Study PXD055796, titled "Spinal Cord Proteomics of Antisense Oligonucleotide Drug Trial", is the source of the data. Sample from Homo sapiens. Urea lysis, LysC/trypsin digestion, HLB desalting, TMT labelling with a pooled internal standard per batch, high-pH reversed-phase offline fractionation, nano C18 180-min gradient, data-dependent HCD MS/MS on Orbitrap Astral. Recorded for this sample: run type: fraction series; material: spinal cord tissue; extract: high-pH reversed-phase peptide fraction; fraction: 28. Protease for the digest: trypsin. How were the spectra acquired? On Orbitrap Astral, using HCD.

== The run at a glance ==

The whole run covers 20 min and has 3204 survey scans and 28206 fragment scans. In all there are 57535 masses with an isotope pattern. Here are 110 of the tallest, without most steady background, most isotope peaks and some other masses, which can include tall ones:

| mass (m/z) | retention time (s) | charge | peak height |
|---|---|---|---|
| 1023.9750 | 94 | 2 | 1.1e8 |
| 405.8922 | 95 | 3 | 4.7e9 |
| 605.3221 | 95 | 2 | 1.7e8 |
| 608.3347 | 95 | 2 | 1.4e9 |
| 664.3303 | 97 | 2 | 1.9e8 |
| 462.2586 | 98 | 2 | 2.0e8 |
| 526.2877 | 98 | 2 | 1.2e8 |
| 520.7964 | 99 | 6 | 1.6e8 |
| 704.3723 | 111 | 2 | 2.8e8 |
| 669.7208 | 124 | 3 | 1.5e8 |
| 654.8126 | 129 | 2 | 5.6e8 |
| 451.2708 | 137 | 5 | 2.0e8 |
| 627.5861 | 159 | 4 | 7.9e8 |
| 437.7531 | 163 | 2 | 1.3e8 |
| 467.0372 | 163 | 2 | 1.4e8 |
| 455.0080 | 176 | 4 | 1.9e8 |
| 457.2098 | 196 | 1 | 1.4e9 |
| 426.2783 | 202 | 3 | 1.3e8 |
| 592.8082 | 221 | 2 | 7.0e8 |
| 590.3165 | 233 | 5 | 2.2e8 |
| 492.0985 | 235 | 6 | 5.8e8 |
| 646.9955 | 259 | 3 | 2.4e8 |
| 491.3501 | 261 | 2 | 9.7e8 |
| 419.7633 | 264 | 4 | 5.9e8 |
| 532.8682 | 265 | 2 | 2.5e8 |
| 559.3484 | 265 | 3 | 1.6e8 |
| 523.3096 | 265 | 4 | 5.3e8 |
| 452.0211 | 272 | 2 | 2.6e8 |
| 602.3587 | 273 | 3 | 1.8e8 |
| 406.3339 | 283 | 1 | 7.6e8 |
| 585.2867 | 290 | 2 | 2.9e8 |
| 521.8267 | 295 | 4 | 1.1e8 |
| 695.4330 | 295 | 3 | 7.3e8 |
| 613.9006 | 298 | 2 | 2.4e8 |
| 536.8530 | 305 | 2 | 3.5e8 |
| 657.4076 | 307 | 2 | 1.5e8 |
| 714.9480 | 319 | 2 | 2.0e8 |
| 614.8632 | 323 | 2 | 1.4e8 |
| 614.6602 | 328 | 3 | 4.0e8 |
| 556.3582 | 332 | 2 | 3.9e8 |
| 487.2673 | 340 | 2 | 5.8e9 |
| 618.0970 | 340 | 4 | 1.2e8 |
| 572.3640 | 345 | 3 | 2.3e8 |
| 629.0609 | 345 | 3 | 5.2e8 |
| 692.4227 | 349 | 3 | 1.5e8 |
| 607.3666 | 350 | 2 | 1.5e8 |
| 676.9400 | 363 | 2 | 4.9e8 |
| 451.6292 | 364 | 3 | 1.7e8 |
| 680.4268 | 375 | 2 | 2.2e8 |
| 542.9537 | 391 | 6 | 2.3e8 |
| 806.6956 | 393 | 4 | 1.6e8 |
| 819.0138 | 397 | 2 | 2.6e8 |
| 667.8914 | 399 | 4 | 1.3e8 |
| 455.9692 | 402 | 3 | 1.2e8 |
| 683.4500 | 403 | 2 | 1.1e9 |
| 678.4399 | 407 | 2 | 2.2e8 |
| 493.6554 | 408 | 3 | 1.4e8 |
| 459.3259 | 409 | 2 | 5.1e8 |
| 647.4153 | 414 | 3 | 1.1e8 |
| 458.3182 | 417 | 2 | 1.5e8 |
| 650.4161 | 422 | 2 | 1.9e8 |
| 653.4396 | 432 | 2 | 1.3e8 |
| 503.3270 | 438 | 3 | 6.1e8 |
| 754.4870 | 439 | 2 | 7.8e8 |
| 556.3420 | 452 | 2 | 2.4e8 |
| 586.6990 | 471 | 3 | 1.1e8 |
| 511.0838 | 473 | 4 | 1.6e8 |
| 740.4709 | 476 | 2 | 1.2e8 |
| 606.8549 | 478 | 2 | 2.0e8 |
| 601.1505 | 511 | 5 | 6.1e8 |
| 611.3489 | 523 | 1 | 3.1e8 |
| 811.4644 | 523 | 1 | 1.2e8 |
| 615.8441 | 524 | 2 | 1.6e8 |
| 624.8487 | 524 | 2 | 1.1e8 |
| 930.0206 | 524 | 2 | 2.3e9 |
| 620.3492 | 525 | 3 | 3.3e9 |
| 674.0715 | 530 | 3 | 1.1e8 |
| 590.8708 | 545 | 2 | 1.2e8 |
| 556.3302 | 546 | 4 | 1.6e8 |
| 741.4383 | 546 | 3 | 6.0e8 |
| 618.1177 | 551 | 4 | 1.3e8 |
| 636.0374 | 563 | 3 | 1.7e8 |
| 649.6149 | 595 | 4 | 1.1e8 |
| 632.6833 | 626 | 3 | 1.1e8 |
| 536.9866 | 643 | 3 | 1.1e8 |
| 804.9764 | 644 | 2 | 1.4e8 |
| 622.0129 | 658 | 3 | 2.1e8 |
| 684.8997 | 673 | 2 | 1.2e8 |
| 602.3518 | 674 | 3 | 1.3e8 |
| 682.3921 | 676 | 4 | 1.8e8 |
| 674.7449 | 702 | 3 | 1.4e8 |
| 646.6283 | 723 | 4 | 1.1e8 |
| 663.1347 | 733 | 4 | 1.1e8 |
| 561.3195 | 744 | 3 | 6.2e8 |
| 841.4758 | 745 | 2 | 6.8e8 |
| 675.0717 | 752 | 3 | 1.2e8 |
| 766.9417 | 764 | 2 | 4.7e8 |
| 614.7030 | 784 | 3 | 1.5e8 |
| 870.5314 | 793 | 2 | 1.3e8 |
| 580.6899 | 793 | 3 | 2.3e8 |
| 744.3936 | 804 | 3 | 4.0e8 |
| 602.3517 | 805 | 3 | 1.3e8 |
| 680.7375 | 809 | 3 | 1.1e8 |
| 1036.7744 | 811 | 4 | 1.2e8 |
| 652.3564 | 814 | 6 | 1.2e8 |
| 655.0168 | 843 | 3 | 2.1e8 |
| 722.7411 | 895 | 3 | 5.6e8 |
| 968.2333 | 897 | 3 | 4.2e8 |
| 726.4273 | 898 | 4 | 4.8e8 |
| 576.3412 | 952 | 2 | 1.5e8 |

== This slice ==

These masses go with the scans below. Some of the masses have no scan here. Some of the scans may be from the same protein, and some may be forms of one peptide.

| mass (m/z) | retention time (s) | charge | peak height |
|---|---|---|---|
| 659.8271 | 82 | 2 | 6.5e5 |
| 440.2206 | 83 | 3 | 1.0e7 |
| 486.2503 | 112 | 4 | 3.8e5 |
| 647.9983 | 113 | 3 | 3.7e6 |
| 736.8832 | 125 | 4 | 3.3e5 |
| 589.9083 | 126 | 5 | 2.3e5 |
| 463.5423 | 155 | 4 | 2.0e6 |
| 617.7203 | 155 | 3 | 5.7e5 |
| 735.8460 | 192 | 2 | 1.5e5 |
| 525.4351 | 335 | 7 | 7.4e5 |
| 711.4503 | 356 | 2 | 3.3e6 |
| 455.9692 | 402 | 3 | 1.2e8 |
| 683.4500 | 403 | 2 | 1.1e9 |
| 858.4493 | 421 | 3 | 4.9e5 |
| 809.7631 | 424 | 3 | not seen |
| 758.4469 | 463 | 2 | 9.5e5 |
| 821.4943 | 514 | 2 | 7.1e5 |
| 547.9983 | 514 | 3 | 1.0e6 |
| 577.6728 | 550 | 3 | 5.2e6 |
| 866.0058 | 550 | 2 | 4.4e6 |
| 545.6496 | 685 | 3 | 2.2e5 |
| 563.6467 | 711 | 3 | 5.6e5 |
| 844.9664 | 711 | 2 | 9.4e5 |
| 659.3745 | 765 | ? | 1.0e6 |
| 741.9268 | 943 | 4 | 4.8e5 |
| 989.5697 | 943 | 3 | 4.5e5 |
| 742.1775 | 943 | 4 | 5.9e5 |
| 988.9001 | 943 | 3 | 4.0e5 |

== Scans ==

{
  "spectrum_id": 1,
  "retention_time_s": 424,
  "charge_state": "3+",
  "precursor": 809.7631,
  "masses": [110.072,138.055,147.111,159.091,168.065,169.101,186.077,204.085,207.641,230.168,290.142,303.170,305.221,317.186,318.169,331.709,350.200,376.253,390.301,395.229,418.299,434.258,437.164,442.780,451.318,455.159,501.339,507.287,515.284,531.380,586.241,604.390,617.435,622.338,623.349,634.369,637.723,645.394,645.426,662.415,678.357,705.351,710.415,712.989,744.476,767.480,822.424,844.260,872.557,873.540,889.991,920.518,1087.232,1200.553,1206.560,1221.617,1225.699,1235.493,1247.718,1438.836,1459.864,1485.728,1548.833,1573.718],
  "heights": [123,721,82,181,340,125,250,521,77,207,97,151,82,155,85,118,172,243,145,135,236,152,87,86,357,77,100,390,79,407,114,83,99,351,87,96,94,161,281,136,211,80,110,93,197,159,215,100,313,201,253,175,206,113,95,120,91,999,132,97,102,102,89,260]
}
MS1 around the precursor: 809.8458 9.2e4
Ion assignments: nothing assigned
Sequence: no confident match

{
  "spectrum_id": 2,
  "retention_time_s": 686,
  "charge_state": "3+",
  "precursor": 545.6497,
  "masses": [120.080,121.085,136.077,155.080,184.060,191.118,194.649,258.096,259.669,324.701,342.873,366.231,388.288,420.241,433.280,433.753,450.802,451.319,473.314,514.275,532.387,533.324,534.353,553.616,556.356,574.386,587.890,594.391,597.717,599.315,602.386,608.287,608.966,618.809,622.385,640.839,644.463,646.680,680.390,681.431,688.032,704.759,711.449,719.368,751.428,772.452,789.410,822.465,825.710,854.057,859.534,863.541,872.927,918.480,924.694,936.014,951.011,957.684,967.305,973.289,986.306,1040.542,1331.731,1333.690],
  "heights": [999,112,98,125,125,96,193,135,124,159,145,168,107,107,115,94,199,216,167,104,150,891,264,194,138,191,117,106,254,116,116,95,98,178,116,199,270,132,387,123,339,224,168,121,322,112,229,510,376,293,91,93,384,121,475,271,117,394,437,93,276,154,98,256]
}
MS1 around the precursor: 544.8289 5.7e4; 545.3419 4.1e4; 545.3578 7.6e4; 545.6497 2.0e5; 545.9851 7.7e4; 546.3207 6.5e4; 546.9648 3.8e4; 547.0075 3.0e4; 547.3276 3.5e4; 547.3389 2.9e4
Ion assignments:
- y1, 451.319
- b1, 420.241
- b2, 533.324
- b3, 680.390
- b4, 751.428
- b5, 822.465
- y2-H2O, 534.353
- y3-H2O 2+, 324.701
- y5-H2O 2+, 433.753
- imm F, 120.080
- imm F 13C, 121.085
Sequence: [+304.2071]-DIFAAFNTK[+304.2071] - 99%
Protein: Cytochrome c oxidase assembly protein COX18, mitochondrial (COX18, Q8N8Q8)

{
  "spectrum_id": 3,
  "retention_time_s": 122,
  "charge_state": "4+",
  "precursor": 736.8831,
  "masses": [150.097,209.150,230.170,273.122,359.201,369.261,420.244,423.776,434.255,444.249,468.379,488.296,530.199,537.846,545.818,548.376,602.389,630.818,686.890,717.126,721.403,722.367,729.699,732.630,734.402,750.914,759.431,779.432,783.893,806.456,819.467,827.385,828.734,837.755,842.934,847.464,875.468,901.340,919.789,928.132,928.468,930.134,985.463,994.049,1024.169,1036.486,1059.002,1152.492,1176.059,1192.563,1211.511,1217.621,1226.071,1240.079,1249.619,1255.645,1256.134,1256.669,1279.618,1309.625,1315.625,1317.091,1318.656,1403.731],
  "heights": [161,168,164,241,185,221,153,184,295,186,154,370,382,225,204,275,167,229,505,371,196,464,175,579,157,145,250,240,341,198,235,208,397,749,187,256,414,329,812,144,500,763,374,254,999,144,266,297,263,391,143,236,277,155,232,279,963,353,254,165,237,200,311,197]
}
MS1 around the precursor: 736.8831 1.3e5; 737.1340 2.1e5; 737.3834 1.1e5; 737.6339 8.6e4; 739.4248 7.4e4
Ion assignments:
- y5 2+, 423.776
- y6 2+, 488.296
- y7 2+, 545.818
- y10, 1403.731
- y13 2+, 842.934
- y20 2+, 1256.134
- y20 3+, 837.755
- b1, 434.255
- b4, 759.431
- b8 2+, 630.818
- b15 2+, 985.463
- y9-H2O, 1256.669
- b12-NH3 2+, 827.385
- a3, 602.389
- parent-NH3 4+, 732.630
Sequence: [+304.2071]-EPVEETDRPSPEPSN[+0.9840]EAAK[+304.2071]PR - 40%; or none of these - 60%
Protein: Opioid growth factor receptor-like protein 1 (OGFRL1, Q5TC84), if the peptide is right

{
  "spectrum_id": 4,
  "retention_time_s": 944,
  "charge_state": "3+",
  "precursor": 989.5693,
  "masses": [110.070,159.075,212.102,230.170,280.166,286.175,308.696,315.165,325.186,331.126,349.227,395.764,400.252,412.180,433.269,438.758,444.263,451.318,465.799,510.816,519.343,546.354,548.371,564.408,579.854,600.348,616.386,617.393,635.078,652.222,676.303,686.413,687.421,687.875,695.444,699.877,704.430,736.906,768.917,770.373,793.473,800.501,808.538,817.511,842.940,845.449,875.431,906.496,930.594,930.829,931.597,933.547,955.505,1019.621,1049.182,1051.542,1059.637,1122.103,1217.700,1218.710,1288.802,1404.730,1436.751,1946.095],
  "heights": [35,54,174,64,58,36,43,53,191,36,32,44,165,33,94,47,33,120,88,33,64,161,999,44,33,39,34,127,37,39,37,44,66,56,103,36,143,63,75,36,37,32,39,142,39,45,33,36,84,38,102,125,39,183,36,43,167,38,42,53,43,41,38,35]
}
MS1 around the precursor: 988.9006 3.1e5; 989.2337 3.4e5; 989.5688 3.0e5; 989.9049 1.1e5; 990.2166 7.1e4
Ion assignments:
- y1, 451.318
- y2, 548.371
- y3, 695.444
- y4, 808.538
- y6, 1019.621
- y8 2+, 616.386
- b1, 433.269
- b2, 546.354
- b3, 617.393
- b4, 704.430
- b5, 817.511
- b6, 930.594
- b7, 1059.637
- b9, 1217.700
- b16, 1946.095
- b4-H2O, 686.413
- internal AS, 159.075
- internal PN, 212.102
- internal SVV, 286.175
- internal QSV, 315.165
- internal IPN, 325.186
- internal SDQ, 331.126
- b4-H2O 13C, 687.421
- b6 13C, 931.597
- b9 13C, 1218.710
Sequence: [+304.2071]-QLASLLEGTSDQSVVIPNLFPK[+304.2071] selected as M+2 - 99%
Protein: Piezo-type mechanosensitive ion channel component 1 (PIEZO1, Q92508)

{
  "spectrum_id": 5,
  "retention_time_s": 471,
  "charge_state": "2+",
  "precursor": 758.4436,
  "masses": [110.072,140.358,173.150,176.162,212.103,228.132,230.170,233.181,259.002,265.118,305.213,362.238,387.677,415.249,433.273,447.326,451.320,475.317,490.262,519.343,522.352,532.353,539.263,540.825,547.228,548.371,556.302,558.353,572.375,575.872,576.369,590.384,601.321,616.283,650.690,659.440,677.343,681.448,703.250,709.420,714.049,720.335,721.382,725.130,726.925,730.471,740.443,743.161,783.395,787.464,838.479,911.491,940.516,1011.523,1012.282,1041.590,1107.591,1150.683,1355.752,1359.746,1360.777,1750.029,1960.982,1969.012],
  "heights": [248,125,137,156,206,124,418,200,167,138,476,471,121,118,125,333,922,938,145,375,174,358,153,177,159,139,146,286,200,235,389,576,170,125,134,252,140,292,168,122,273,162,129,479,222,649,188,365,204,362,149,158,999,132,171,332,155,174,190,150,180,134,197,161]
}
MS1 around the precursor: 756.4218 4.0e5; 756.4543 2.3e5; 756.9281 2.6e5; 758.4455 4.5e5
Ion assignments:
- y1, 451.320
- y5, 940.516
- y6, 1041.590
- b1, 362.238
- b2, 475.317
- b3, 576.369
- b5, 787.464
- b3-H2O, 558.353
- a2, 447.326
- a3, 548.371
- whole tag, 305.213
Sequence: [+304.2071]-GITPNFMK[+304.2071] - 98%
Protein: Mitochondrial adenyl nucleotide antiporter SLC25A24 (SLC25A24, Q6NUK1)

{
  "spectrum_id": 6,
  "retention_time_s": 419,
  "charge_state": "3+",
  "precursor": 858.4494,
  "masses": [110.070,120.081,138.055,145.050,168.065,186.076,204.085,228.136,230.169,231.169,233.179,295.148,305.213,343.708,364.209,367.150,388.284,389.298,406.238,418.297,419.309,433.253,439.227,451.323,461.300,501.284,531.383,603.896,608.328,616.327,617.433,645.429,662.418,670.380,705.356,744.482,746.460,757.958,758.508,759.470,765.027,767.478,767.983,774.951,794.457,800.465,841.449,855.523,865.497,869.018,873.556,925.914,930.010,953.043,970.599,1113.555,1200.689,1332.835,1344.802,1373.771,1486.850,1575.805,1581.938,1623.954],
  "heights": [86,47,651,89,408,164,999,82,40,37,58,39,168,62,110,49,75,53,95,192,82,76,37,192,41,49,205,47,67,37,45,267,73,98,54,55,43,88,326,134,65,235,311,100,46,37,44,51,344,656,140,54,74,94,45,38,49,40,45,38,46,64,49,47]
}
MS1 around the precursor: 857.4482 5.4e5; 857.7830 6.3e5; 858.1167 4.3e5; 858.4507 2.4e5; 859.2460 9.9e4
Ion assignments:
- y1, 451.323
- y3, 662.418
- b1, 418.297
- b2, 531.383
- b3, 645.429
- b4, 758.508
- b5-NH3, 855.523
- a3, 617.433
- oxonium HexNAc fragment, 138.055
- oxonium HexNAc-2H2O, 168.065
- oxonium HexNAc-H2O, 186.076
- oxonium HexNAc, 204.085
- Y0 2+, 767.478
- Y1 2+, 869.018
- internal LN, 228.136
- whole tag, 305.213
- Y0 2+ 13C, 767.983
Sequence: [+304.2071]-LLNINPNK[+304.2071] carrying about 1038 Da of N-glycan of unsettled composition, taking the precursor as the M+1 isotope peak - 90%
Protein: Lysosome-associated membrane glycoprotein 1 (LAMP1, P11279)

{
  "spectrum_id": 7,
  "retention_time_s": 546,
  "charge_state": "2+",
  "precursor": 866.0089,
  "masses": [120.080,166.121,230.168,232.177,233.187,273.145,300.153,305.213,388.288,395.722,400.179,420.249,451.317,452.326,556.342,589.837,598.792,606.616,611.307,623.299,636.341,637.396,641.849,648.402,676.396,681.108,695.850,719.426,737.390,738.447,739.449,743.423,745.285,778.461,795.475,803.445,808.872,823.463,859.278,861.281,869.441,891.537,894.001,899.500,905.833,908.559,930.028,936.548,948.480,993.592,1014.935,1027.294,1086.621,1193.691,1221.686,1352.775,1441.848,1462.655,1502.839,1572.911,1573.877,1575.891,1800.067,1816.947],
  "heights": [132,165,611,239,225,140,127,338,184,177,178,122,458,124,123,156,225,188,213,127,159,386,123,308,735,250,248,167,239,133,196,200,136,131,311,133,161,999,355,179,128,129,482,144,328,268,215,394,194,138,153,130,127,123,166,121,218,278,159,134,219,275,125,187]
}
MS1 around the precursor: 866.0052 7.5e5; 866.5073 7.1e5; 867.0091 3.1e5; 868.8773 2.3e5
Ion assignments:
- y1, 451.317
- y2, 637.396
- y3, 738.447
- y4, 795.475
- y5, 908.559
- b3, 676.396
- b4, 823.463
- b5, 936.548
- y5-NH3, 891.537
- a3, 648.402
- imm F, 120.080
- whole tag, 305.213
Sequence: [+42.0106]-SNK[+304.2071]FLGTWK[+304.2071] - 99%
Protein: Myelin P2 protein (PMP2, P02689)

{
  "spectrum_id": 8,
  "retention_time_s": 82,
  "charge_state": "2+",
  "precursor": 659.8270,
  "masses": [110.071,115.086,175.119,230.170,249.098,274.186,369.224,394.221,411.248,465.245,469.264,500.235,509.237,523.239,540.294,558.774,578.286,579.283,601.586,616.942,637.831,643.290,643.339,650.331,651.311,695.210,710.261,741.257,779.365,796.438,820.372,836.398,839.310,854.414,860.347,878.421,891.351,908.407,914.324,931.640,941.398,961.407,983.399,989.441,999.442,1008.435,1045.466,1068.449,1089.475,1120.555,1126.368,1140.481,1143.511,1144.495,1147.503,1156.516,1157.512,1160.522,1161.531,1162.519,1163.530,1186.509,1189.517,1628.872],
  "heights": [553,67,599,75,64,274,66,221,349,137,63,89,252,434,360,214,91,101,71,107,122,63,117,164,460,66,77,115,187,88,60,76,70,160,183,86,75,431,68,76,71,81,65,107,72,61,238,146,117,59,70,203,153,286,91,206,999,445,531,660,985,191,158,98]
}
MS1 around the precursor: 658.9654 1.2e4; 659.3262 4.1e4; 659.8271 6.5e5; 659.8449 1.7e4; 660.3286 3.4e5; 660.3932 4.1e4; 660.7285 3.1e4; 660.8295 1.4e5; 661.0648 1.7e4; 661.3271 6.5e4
Ion assignments:
- y1, 175.119
- y2, 274.186
- y3, 411.248
- y4, 540.294
- y7, 854.414
- b1, 465.245
- b2, 579.283
- b3, 650.331
- b4, 779.365
- b5, 908.407
- b6, 1045.466
- b6 2+, 523.239
- y3-NH3, 394.221
- y7-H2O, 836.398
- parent-NH3 2+, 651.311
- imm H, 110.071
Sequence: [+304.2071]-C[+57.0215]NAEEHVR - 99%
Protein: Lysosome-associated membrane glycoprotein 1 (LAMP1, P11279)

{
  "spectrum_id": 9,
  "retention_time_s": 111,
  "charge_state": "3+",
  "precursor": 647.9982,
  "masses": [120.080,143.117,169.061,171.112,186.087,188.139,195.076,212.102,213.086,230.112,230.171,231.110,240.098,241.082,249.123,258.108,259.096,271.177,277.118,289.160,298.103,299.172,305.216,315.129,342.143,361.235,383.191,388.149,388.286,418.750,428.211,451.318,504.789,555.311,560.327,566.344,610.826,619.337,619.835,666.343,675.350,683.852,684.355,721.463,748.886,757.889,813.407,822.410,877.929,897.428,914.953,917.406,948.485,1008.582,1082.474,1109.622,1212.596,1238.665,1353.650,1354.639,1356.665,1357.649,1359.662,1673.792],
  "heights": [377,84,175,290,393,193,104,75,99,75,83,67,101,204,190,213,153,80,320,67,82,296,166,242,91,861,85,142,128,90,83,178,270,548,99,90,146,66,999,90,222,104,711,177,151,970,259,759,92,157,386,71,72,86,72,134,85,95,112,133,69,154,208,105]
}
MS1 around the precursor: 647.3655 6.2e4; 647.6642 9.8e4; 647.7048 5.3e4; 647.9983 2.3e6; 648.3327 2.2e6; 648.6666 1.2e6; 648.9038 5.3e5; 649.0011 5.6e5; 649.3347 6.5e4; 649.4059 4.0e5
Ion assignments:
- y1, 451.318
- y3, 721.463
- y3 2+, 361.235
- y4 2+, 418.750
- y6, 1008.582
- y6 2+, 504.789
- y7, 1109.622
- y7 2+, 555.311
- y8, 1238.665
- y8 2+, 619.835
- y9 2+, 684.355
- y10 2+, 757.889
- y11 2+, 822.410
- y13 2+, 914.953
- b2, 171.112
- b3, 299.172
- b4, 428.211
- y8-H2O 2+, 610.826
- y9-H2O 2+, 675.350
- y10-H2O 2+, 748.886
- y11-H2O 2+, 813.407
- y12-NH3 2+, 877.929
- a2, 143.117
- a3, 271.177
- internal GQ, 186.087
- internal QE-CO, 230.112
- internal QE-H2O, 240.098
- internal EF-CO, 249.123
- internal QE, 258.108
- internal EF, 277.118
- internal GQE, 315.129
- imm F, 120.080
- whole tag, 305.216
Sequence: LGQEFEETTADNRK[+304.2071] - 99%
Protein: Myelin P2 protein (PMP2, P02689)

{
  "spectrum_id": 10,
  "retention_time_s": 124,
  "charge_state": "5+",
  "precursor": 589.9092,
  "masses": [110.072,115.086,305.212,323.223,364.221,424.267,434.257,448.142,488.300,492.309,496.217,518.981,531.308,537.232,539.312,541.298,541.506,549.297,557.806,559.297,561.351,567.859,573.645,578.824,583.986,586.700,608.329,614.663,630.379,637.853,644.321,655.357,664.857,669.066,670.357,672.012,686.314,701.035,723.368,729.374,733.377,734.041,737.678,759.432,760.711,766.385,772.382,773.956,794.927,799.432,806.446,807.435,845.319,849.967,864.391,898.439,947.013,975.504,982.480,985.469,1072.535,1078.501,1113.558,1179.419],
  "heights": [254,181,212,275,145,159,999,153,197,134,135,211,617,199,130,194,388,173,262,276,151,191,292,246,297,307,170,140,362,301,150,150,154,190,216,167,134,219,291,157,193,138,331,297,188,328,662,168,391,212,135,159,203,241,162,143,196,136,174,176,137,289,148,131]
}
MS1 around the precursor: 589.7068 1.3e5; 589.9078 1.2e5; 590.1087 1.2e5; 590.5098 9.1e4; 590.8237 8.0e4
Ion assignments: nothing assigned
Sequence: none found

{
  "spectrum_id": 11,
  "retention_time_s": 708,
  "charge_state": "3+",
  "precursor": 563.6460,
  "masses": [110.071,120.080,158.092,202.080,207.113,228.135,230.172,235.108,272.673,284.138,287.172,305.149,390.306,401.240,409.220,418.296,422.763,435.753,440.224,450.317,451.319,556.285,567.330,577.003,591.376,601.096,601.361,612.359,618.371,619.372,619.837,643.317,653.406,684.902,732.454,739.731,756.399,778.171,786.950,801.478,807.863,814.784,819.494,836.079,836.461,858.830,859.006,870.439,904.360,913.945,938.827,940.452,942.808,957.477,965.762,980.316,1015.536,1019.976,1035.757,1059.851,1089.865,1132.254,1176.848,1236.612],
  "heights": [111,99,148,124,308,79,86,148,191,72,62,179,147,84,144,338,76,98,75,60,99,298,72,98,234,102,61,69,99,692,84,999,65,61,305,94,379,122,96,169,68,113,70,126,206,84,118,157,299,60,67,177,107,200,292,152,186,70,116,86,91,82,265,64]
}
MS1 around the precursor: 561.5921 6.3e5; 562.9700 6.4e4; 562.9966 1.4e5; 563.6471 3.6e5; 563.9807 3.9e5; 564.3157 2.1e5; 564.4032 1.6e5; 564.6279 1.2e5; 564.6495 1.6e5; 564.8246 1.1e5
Ion assignments:
- y3, 409.220
- y4, 556.285
- y5, 643.317
- y6, 756.399
- y7, 870.439
- y8, 957.477
- b1, 418.296
- b4, 619.372
- b5, 732.454
- b6, 819.494
- y1-NH3, 158.092
- y8-NH3, 940.452
- b4-H2O, 601.361
- b6-H2O, 801.478
- a1, 390.306
- a4, 591.376
- internal SN, 202.080
- internal SF-CO, 207.113
- internal NL, 228.135
- internal SF, 235.108
- imm F, 120.080
Sequence: [+304.2071]-ISGGLSNLSFSFR - 99%
Protein: Methionine synthase (MTR, Q99707)

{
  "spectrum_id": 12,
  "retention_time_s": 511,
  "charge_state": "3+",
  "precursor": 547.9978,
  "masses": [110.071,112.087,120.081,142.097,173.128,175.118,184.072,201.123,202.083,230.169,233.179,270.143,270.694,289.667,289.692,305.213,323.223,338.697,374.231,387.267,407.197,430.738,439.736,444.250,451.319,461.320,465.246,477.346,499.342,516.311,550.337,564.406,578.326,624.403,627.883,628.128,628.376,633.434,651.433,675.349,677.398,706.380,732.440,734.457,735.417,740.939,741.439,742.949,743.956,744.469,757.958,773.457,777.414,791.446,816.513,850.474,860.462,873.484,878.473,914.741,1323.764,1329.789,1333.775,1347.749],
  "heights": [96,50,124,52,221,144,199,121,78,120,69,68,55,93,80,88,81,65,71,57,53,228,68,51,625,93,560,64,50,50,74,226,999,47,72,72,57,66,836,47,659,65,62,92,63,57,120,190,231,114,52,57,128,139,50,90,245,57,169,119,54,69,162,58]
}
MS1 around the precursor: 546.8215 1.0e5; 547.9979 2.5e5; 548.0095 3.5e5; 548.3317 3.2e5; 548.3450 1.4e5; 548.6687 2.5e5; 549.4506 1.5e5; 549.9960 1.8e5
Ion assignments:
- y1, 451.319
- y2, 564.406
- y3, 651.433
- b1, 465.246
- b2, 578.326
- b3, 677.398
- b4, 791.446
- b5, 878.473
- y3-H2O, 633.434
- b5-H2O, 860.462
- a2, 550.337
- a5, 850.474
- internal SI-CO, 173.128
- internal NS-H2O, 184.072
- internal SI, 201.123
- internal NS, 202.083
- whole tag, 305.213
Sequence: [+304.2071]-C[+57.0215]IVNSISLK[+304.2071] - 99%
Protein: Methionine synthase (MTR, Q99707)

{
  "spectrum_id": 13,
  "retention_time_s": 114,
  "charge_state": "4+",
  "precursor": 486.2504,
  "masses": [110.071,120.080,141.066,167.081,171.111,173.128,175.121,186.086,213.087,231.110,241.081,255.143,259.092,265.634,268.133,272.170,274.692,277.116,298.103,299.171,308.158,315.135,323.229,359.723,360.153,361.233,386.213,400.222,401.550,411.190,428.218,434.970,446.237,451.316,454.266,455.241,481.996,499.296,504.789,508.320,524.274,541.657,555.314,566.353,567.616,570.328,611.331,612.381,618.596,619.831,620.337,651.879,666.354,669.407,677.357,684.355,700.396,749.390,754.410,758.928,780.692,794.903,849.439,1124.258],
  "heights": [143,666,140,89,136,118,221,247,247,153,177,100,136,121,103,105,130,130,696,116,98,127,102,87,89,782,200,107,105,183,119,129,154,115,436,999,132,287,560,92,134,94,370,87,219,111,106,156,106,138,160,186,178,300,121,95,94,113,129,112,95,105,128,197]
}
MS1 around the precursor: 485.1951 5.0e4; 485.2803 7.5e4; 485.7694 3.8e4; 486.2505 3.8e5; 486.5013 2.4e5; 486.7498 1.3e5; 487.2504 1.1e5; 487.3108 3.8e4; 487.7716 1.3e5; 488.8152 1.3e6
The same neutral mass as scan 9, in a different charge state and at about the same time. Shared peaks include that scan's b3, b4, y1, y3 2+, y6 2+, y7 2+, y8 2+ and y9 2+.
Ion assignments:
- y1, 451.316
- y3 2+, 361.233
- y5 2+, 454.266
- y6 2+, 504.789
- y7 2+, 555.314
- y8 2+, 619.831
- y9 2+, 684.355
- b2, 171.111
- b3, 299.171
- b4, 428.218
- y8-NH3 2+, 611.331
- b4-NH3, 411.190
- parent-NH3 4+, 481.996
- imm F, 120.080
- y8 2+ 13C, 620.337
Sequence: LGQEFEETTADNRK[+304.2071] - 99%
Protein: Myelin P2 protein (PMP2, P02689)

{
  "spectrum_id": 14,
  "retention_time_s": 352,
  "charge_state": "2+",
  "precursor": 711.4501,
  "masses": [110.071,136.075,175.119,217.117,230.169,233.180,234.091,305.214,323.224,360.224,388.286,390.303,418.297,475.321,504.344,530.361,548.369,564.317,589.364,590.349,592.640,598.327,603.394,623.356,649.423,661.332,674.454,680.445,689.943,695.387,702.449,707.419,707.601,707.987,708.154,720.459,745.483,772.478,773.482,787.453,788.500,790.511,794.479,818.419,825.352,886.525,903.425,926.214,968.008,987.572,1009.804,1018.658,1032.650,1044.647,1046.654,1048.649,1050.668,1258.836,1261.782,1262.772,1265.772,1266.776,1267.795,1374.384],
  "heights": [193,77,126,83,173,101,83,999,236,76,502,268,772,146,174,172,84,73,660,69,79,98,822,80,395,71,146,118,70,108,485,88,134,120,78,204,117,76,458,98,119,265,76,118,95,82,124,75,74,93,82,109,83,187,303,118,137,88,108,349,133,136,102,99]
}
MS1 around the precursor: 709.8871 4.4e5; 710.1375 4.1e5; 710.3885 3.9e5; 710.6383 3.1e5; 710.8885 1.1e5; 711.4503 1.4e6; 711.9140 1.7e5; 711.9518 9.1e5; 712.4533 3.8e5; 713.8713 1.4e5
Ion assignments:
- y2, 217.117
- y3, 649.423
- y4, 720.459
- b1, 418.297
- b2, 475.321
- b3, 589.364
- b4, 702.449
- b5, 773.482
- b6 2+, 603.394
- y7-NH3, 987.572
- a1, 390.303
- a4, 674.454
- whole tag, 305.214
Sequence: [+304.2071]-LGNLAK[+304.2071]PT - 98%
Protein: Myelin P2 protein (PMP2, P02689)

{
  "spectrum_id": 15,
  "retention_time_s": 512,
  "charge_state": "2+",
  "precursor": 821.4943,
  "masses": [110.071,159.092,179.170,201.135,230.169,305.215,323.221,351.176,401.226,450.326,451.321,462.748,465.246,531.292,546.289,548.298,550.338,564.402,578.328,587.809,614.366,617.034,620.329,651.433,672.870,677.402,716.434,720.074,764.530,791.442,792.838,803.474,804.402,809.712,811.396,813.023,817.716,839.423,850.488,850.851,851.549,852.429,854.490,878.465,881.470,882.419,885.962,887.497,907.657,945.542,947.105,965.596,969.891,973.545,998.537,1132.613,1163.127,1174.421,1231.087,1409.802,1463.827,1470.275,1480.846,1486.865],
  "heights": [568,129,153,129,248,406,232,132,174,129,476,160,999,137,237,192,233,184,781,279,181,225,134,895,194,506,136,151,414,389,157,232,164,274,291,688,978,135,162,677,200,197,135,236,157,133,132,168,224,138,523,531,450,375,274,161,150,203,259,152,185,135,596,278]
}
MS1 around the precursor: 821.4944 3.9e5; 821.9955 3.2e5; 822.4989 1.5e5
Same neutral mass as scan 12, in a different charge state and at about the same time. Recurring here: that scan's b1, b2, b3, b4, b5, y1, y2 and y3.
Ion assignments:
- y1, 451.321
- y2, 564.402
- y3, 651.433
- y4, 764.530
- y5, 851.549
- y6, 965.596
- b1, 465.246
- b2, 578.328
- b3, 677.402
- b4, 791.442
- b5, 878.465
- b6-H2O, 973.545
- a2, 550.338
- whole tag, 305.215
Sequence: [+304.2071]-C[+57.0215]IVNSISLK[+304.2071] - 99%
Protein: Methionine synthase (MTR, Q99707)

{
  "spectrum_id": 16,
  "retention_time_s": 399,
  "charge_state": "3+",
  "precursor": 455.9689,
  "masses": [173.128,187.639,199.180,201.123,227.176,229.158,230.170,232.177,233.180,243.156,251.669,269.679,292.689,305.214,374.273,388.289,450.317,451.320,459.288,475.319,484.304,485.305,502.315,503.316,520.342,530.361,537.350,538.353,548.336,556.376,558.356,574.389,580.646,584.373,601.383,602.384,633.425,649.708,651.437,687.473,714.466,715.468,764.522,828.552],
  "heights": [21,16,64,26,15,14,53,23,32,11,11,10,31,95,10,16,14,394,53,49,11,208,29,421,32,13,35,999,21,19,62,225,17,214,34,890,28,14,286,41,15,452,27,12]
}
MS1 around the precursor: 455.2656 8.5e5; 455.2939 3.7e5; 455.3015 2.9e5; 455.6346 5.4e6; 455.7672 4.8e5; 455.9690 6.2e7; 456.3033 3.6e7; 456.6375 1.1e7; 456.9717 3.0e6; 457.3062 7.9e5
Ion assignments:
- y1, 451.320
- y2, 538.353
- y2 2+, 269.679
- y3, 651.437
- y4, 764.522
- b2, 503.316
- b3, 602.384
- b4, 715.468
- b5, 828.552
- y2-H2O, 520.342
- y3-H2O, 633.425
- b2-H2O, 485.305
- b3-H2O, 584.373
- a1, 374.273
- a2, 475.319
- a3, 574.389
- a4, 687.473
- internal TV-CO, 173.128
- internal II-CO, 199.180
- internal TV, 201.123
- internal II, 227.176
- whole tag, 305.214
Sequence: [+304.2071]-PTVIISK[+304.2071] - 98%
Protein: Myelin P2 protein (PMP2, P02689)

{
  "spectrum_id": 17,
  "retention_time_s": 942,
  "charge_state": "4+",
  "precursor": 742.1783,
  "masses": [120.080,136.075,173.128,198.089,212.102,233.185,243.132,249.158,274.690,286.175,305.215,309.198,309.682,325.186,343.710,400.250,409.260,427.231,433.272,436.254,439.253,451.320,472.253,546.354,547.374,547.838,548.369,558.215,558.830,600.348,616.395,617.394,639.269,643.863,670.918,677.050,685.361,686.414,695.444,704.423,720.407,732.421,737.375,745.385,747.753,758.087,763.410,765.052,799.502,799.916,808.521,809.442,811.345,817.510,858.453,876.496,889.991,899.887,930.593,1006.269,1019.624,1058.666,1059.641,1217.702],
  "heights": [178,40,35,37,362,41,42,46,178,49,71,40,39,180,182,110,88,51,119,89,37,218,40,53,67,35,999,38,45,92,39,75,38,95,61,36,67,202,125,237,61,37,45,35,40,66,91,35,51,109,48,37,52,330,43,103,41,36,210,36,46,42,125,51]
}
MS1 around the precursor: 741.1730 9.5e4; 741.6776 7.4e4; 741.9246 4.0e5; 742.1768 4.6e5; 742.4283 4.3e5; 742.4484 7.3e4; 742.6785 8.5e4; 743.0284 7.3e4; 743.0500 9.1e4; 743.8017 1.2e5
Ion assignments:
- y1, 451.320
- y2, 548.369
- y2 2+, 274.690
- y3, 695.444
- y4, 808.521
- y6, 1019.624
- y8 2+, 616.395
- b1, 433.272
- b2, 546.354
- b3, 617.394
- b4, 704.423
- b5, 817.510
- b6, 930.593
- b7, 1059.641
- b9, 1217.702
- b4-H2O, 686.414
- b5-H2O, 799.502
- internal PN, 212.102
- internal LE, 243.132
- internal SVV, 286.175
- internal IPN, 325.186
- internal PNLF, 472.253
- imm F, 120.080
- whole tag, 305.215
Sequence: [+304.2071]-QLASLLEGTSDQSVVIPNLFPK[+304.2071] selected as M+1 - 99%
Protein: Piezo-type mechanosensitive ion channel component 1 (PIEZO1, Q92508)

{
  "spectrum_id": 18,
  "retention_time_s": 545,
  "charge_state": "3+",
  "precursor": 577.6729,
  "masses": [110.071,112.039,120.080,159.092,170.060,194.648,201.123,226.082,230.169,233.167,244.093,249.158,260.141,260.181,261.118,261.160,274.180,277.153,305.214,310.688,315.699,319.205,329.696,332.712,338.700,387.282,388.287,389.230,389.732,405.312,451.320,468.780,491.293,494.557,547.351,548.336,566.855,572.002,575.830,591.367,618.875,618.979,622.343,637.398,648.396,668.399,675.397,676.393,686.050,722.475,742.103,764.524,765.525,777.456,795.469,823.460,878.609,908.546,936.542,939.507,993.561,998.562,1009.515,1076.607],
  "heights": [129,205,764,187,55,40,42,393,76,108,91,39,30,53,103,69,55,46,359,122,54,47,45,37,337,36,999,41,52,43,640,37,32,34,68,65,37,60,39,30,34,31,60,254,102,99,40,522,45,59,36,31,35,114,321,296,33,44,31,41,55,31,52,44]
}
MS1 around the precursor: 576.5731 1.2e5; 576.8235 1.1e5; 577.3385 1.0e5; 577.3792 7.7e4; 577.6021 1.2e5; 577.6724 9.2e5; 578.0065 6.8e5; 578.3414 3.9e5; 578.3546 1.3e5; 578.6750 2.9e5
The same neutral mass as scan 7, in a different charge state and at about the same time. Recurring here: scan 7's b3, b4, b5, y1, y2, y4 and y5.
Ion assignments:
- y1, 451.320
- y2, 637.398
- y2 2+, 319.205
- y4, 795.469
- y5, 908.546
- b2, 244.093
- b3, 676.393
- b3 2+, 338.700
- b4, 823.460
- b5, 936.542
- b5 2+, 468.780
- b6, 993.561
- y2-NH3 2+, 310.688
- y4-H2O, 777.456
- y4-H2O 2+, 389.230
- b2-H2O, 226.082
- b3-H2O 2+, 329.696
- b7-H2O, 1076.607
- a3, 648.396
- parent-NH3 3+, 572.002
- internal FL, 261.160
- internal NK[+304.2071], 547.351
- imm F, 120.080
- imm W, 159.092
- whole tag, 305.214
Sequence: [+42.0106]-SNK[+304.2071]FLGTWK[+304.2071] - 99%
Protein: Myelin P2 protein (PMP2, P02689)

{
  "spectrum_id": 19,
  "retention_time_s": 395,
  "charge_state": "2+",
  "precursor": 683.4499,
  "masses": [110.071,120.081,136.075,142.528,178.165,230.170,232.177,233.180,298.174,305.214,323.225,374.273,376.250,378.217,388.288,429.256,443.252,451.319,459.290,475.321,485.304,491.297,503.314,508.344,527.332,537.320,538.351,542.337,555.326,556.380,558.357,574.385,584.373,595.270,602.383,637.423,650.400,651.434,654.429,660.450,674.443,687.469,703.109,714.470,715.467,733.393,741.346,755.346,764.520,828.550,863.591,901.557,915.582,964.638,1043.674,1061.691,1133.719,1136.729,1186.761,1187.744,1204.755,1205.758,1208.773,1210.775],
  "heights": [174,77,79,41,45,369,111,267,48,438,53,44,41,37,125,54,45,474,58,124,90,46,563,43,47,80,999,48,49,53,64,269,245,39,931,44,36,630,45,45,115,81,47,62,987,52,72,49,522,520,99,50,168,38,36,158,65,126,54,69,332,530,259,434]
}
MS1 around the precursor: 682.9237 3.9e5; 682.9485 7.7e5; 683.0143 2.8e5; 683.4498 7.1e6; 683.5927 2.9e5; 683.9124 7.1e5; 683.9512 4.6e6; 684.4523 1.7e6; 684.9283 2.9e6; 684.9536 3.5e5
Same neutral mass as scan 16, at another charge and at about the same time. The peaks in common include scan 16's b2, b3, b4, b5, y1, y2, y3 and y4.
Ion assignments:
- y1, 451.319
- y2, 538.351
- y3, 651.434
- y4, 764.520
- y5, 863.591
- y6, 964.638
- b2, 503.314
- b3, 602.383
- b4, 715.467
- b5, 828.550
- b6, 915.582
- b2-H2O, 485.304
- b3-H2O, 584.373
- a1, 374.273
- a2, 475.321
- a3, 574.385
- a4, 687.469
- parent-H2O 2+, 674.443
- whole tag, 305.214
Sequence: [+304.2071]-PTVIISK[+304.2071] - 99%
Protein: Myelin P2 protein (PMP2, P02689)

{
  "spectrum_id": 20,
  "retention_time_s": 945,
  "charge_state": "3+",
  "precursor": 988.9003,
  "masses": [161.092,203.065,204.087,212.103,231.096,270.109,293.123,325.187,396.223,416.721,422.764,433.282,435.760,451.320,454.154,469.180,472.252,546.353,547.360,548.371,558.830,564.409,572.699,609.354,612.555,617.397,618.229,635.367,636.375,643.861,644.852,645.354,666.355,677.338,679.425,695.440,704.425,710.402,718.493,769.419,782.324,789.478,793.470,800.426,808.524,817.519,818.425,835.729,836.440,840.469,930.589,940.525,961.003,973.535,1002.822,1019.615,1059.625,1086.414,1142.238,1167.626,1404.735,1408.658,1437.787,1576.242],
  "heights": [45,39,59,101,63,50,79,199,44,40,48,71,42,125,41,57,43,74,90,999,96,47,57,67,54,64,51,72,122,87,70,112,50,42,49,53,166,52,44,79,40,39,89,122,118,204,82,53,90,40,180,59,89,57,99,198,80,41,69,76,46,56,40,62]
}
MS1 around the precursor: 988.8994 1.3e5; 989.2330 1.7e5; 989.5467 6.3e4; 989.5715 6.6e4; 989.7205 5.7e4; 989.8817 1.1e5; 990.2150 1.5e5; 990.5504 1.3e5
Ion assignments:
- y1, 451.320
- y2, 548.371
- y3, 695.440
- y4, 808.524
- y6, 1019.615
- b2, 546.353
- b3, 617.397
- b4, 704.425
- b5, 817.519
- b6, 930.589
- b7, 1059.625
- internal IPN, 325.187
- internal PNLF, 472.252
Sequence: [+304.2071]-QLASLLEGTSDQSVVIPNLFPK[+304.2071] - 99%
Protein: Piezo-type mechanosensitive ion channel component 1 (PIEZO1, Q92508)

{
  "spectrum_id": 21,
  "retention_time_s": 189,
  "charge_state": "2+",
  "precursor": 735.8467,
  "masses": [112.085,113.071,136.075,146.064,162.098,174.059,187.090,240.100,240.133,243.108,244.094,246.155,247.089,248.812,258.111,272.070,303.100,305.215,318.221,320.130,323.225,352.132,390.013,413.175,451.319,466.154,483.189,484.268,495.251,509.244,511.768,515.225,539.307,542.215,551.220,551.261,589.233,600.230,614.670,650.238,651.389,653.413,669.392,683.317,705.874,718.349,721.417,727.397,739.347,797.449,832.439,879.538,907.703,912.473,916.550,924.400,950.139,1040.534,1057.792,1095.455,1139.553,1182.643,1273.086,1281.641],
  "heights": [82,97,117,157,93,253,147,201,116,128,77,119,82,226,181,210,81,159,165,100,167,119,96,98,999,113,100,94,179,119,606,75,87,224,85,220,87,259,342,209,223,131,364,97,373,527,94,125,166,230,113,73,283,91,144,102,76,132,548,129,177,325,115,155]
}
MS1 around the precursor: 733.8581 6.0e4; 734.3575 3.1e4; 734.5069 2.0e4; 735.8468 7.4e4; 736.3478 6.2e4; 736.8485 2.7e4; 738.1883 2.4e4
Ion assignments:
- y1, 451.319
- y3, 669.392
- y4, 797.449
- y5, 912.473
- y6, 1040.534
- b1, 174.059
- b2, 303.100
- y6-H2O 2+, 511.768
- a1, 146.064
- whole tag, 305.215
Sequence: [+42.0106]-MEQQDQSMK[+304.2071] - 99%
Protein: Solute carrier family 2, facilitated glucose transporter member 5 (SLC2A5, P22732)

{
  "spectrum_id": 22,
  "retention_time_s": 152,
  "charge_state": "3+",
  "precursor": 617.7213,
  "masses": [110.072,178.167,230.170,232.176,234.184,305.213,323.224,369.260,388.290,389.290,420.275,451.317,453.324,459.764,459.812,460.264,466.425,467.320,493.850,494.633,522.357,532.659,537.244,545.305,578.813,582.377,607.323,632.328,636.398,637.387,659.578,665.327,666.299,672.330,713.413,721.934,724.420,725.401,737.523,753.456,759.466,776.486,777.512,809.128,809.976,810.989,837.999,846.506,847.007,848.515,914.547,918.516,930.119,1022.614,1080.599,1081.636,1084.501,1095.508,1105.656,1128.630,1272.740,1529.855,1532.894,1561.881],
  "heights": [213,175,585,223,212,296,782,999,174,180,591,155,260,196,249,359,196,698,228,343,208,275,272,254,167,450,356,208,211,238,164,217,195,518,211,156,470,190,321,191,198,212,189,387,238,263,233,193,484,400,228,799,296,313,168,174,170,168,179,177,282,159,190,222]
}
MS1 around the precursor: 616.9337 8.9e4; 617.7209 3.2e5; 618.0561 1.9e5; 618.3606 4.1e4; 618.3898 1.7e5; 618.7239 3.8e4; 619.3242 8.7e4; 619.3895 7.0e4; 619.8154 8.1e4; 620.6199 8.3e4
Ion assignments:
- y1, 451.317
- y3, 637.387
- y4, 724.420
- y6, 918.516
- y6 2+, 459.764
- b1, 737.523
- b1 2+, 369.260
- b3 2+, 467.320
- whole tag, 305.213
Sequence: [+304.2071]-K[+304.2071]PVPPSEGK[+304.2071] - 95%
Protein: Bcl-2-like protein 13 (BCL2L13, Q9BXK5)

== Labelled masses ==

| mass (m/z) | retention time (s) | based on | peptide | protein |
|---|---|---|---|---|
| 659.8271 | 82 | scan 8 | [+304.2071]-C[+57.0215]NAEEHVR | LAMP1 |
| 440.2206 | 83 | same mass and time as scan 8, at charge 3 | [+304.2071]-C[+57.0215]NAEEHVR | LAMP1 |
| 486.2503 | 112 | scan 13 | LGQEFEETTADNRK[+304.2071] | PMP2 |
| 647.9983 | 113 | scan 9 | LGQEFEETTADNRK[+304.2071] | PMP2 |
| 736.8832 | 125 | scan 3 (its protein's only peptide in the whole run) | [+304.2071]-EPVEETDRPSPEPSN[+0.9840]EAAK[+304.2071]PR (only a guess) | OGFRL1, if the peptide is right (rests on one peptide) |
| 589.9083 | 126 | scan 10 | not assigned | - |
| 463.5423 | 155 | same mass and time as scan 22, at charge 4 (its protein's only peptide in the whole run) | [+304.2071]-K[+304.2071]PVPPSEGK[+304.2071] | BCL2L13 (rests on one peptide) |
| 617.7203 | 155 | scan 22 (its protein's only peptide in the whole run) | [+304.2071]-K[+304.2071]PVPPSEGK[+304.2071] | BCL2L13 (rests on one peptide) |
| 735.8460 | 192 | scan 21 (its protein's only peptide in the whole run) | [+42.0106]-MEQQDQSMK[+304.2071] | SLC2A5 (rests on one peptide) |
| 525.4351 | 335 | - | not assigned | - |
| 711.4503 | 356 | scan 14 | [+304.2071]-LGNLAK[+304.2071]PT | PMP2 |
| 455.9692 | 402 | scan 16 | [+304.2071]-PTVIISK[+304.2071] | PMP2 |
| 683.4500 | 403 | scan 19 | [+304.2071]-PTVIISK[+304.2071] | PMP2 |
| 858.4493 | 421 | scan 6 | [+304.2071]-LLNINPNK[+304.2071] carrying about 1038 Da of N-glycan of unsettled composition, taking the precursor as the M+1 isotope peak | LAMP1 |
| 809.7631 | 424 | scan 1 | not assigned | - |
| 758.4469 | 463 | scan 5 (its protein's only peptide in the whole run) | [+304.2071]-GITPNFMK[+304.2071] | SLC25A24 (rests on one peptide) |
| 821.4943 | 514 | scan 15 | [+304.2071]-C[+57.0215]IVNSISLK[+304.2071] | MTR |
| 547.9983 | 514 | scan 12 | [+304.2071]-C[+57.0215]IVNSISLK[+304.2071] | MTR |
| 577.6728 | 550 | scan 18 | [+42.0106]-SNK[+304.2071]FLGTWK[+304.2071] | PMP2 |
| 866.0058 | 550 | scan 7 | [+42.0106]-SNK[+304.2071]FLGTWK[+304.2071] | PMP2 |
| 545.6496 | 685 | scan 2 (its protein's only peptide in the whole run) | [+304.2071]-DIFAAFNTK[+304.2071] | COX18 (rests on one peptide) |
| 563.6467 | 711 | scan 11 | [+304.2071]-ISGGLSNLSFSFR | MTR |
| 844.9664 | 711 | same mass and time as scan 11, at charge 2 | [+304.2071]-ISGGLSNLSFSFR | MTR |
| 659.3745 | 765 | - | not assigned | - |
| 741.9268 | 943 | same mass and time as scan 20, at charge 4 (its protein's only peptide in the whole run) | [+304.2071]-QLASLLEGTSDQSVVIPNLFPK[+304.2071] | PIEZO1 (rests on one peptide) |
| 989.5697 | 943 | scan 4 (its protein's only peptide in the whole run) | [+304.2071]-QLASLLEGTSDQSVVIPNLFPK[+304.2071] selected as M+2 | PIEZO1 (rests on one peptide) |
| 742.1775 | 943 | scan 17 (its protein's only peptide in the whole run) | [+304.2071]-QLASLLEGTSDQSVVIPNLFPK[+304.2071] selected as M+1 | PIEZO1 (rests on one peptide) |
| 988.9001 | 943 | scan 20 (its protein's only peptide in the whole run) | [+304.2071]-QLASLLEGTSDQSVVIPNLFPK[+304.2071] | PIEZO1 (rests on one peptide) |

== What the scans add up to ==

- Scans 6 and 8: 2 peptides of Lysosome-associated membrane glycoprotein 1 (LAMP1, P11279). These scans cover residues 255-262 and 338-345 of its 417 residues.
- Scans 7, 9, 13, 14, 16, 18 and 19: 4 peptides of Myelin P2 protein (PMP2, P02689). These scans cover residues 2-10, 33-45 and 67-80 of its 132 residues.
- Scans 11, 12 and 15: 2 peptides of Methionine synthase (MTR, Q99707). These scans cover residues 467-475 and 573-585 of its 1265 residues.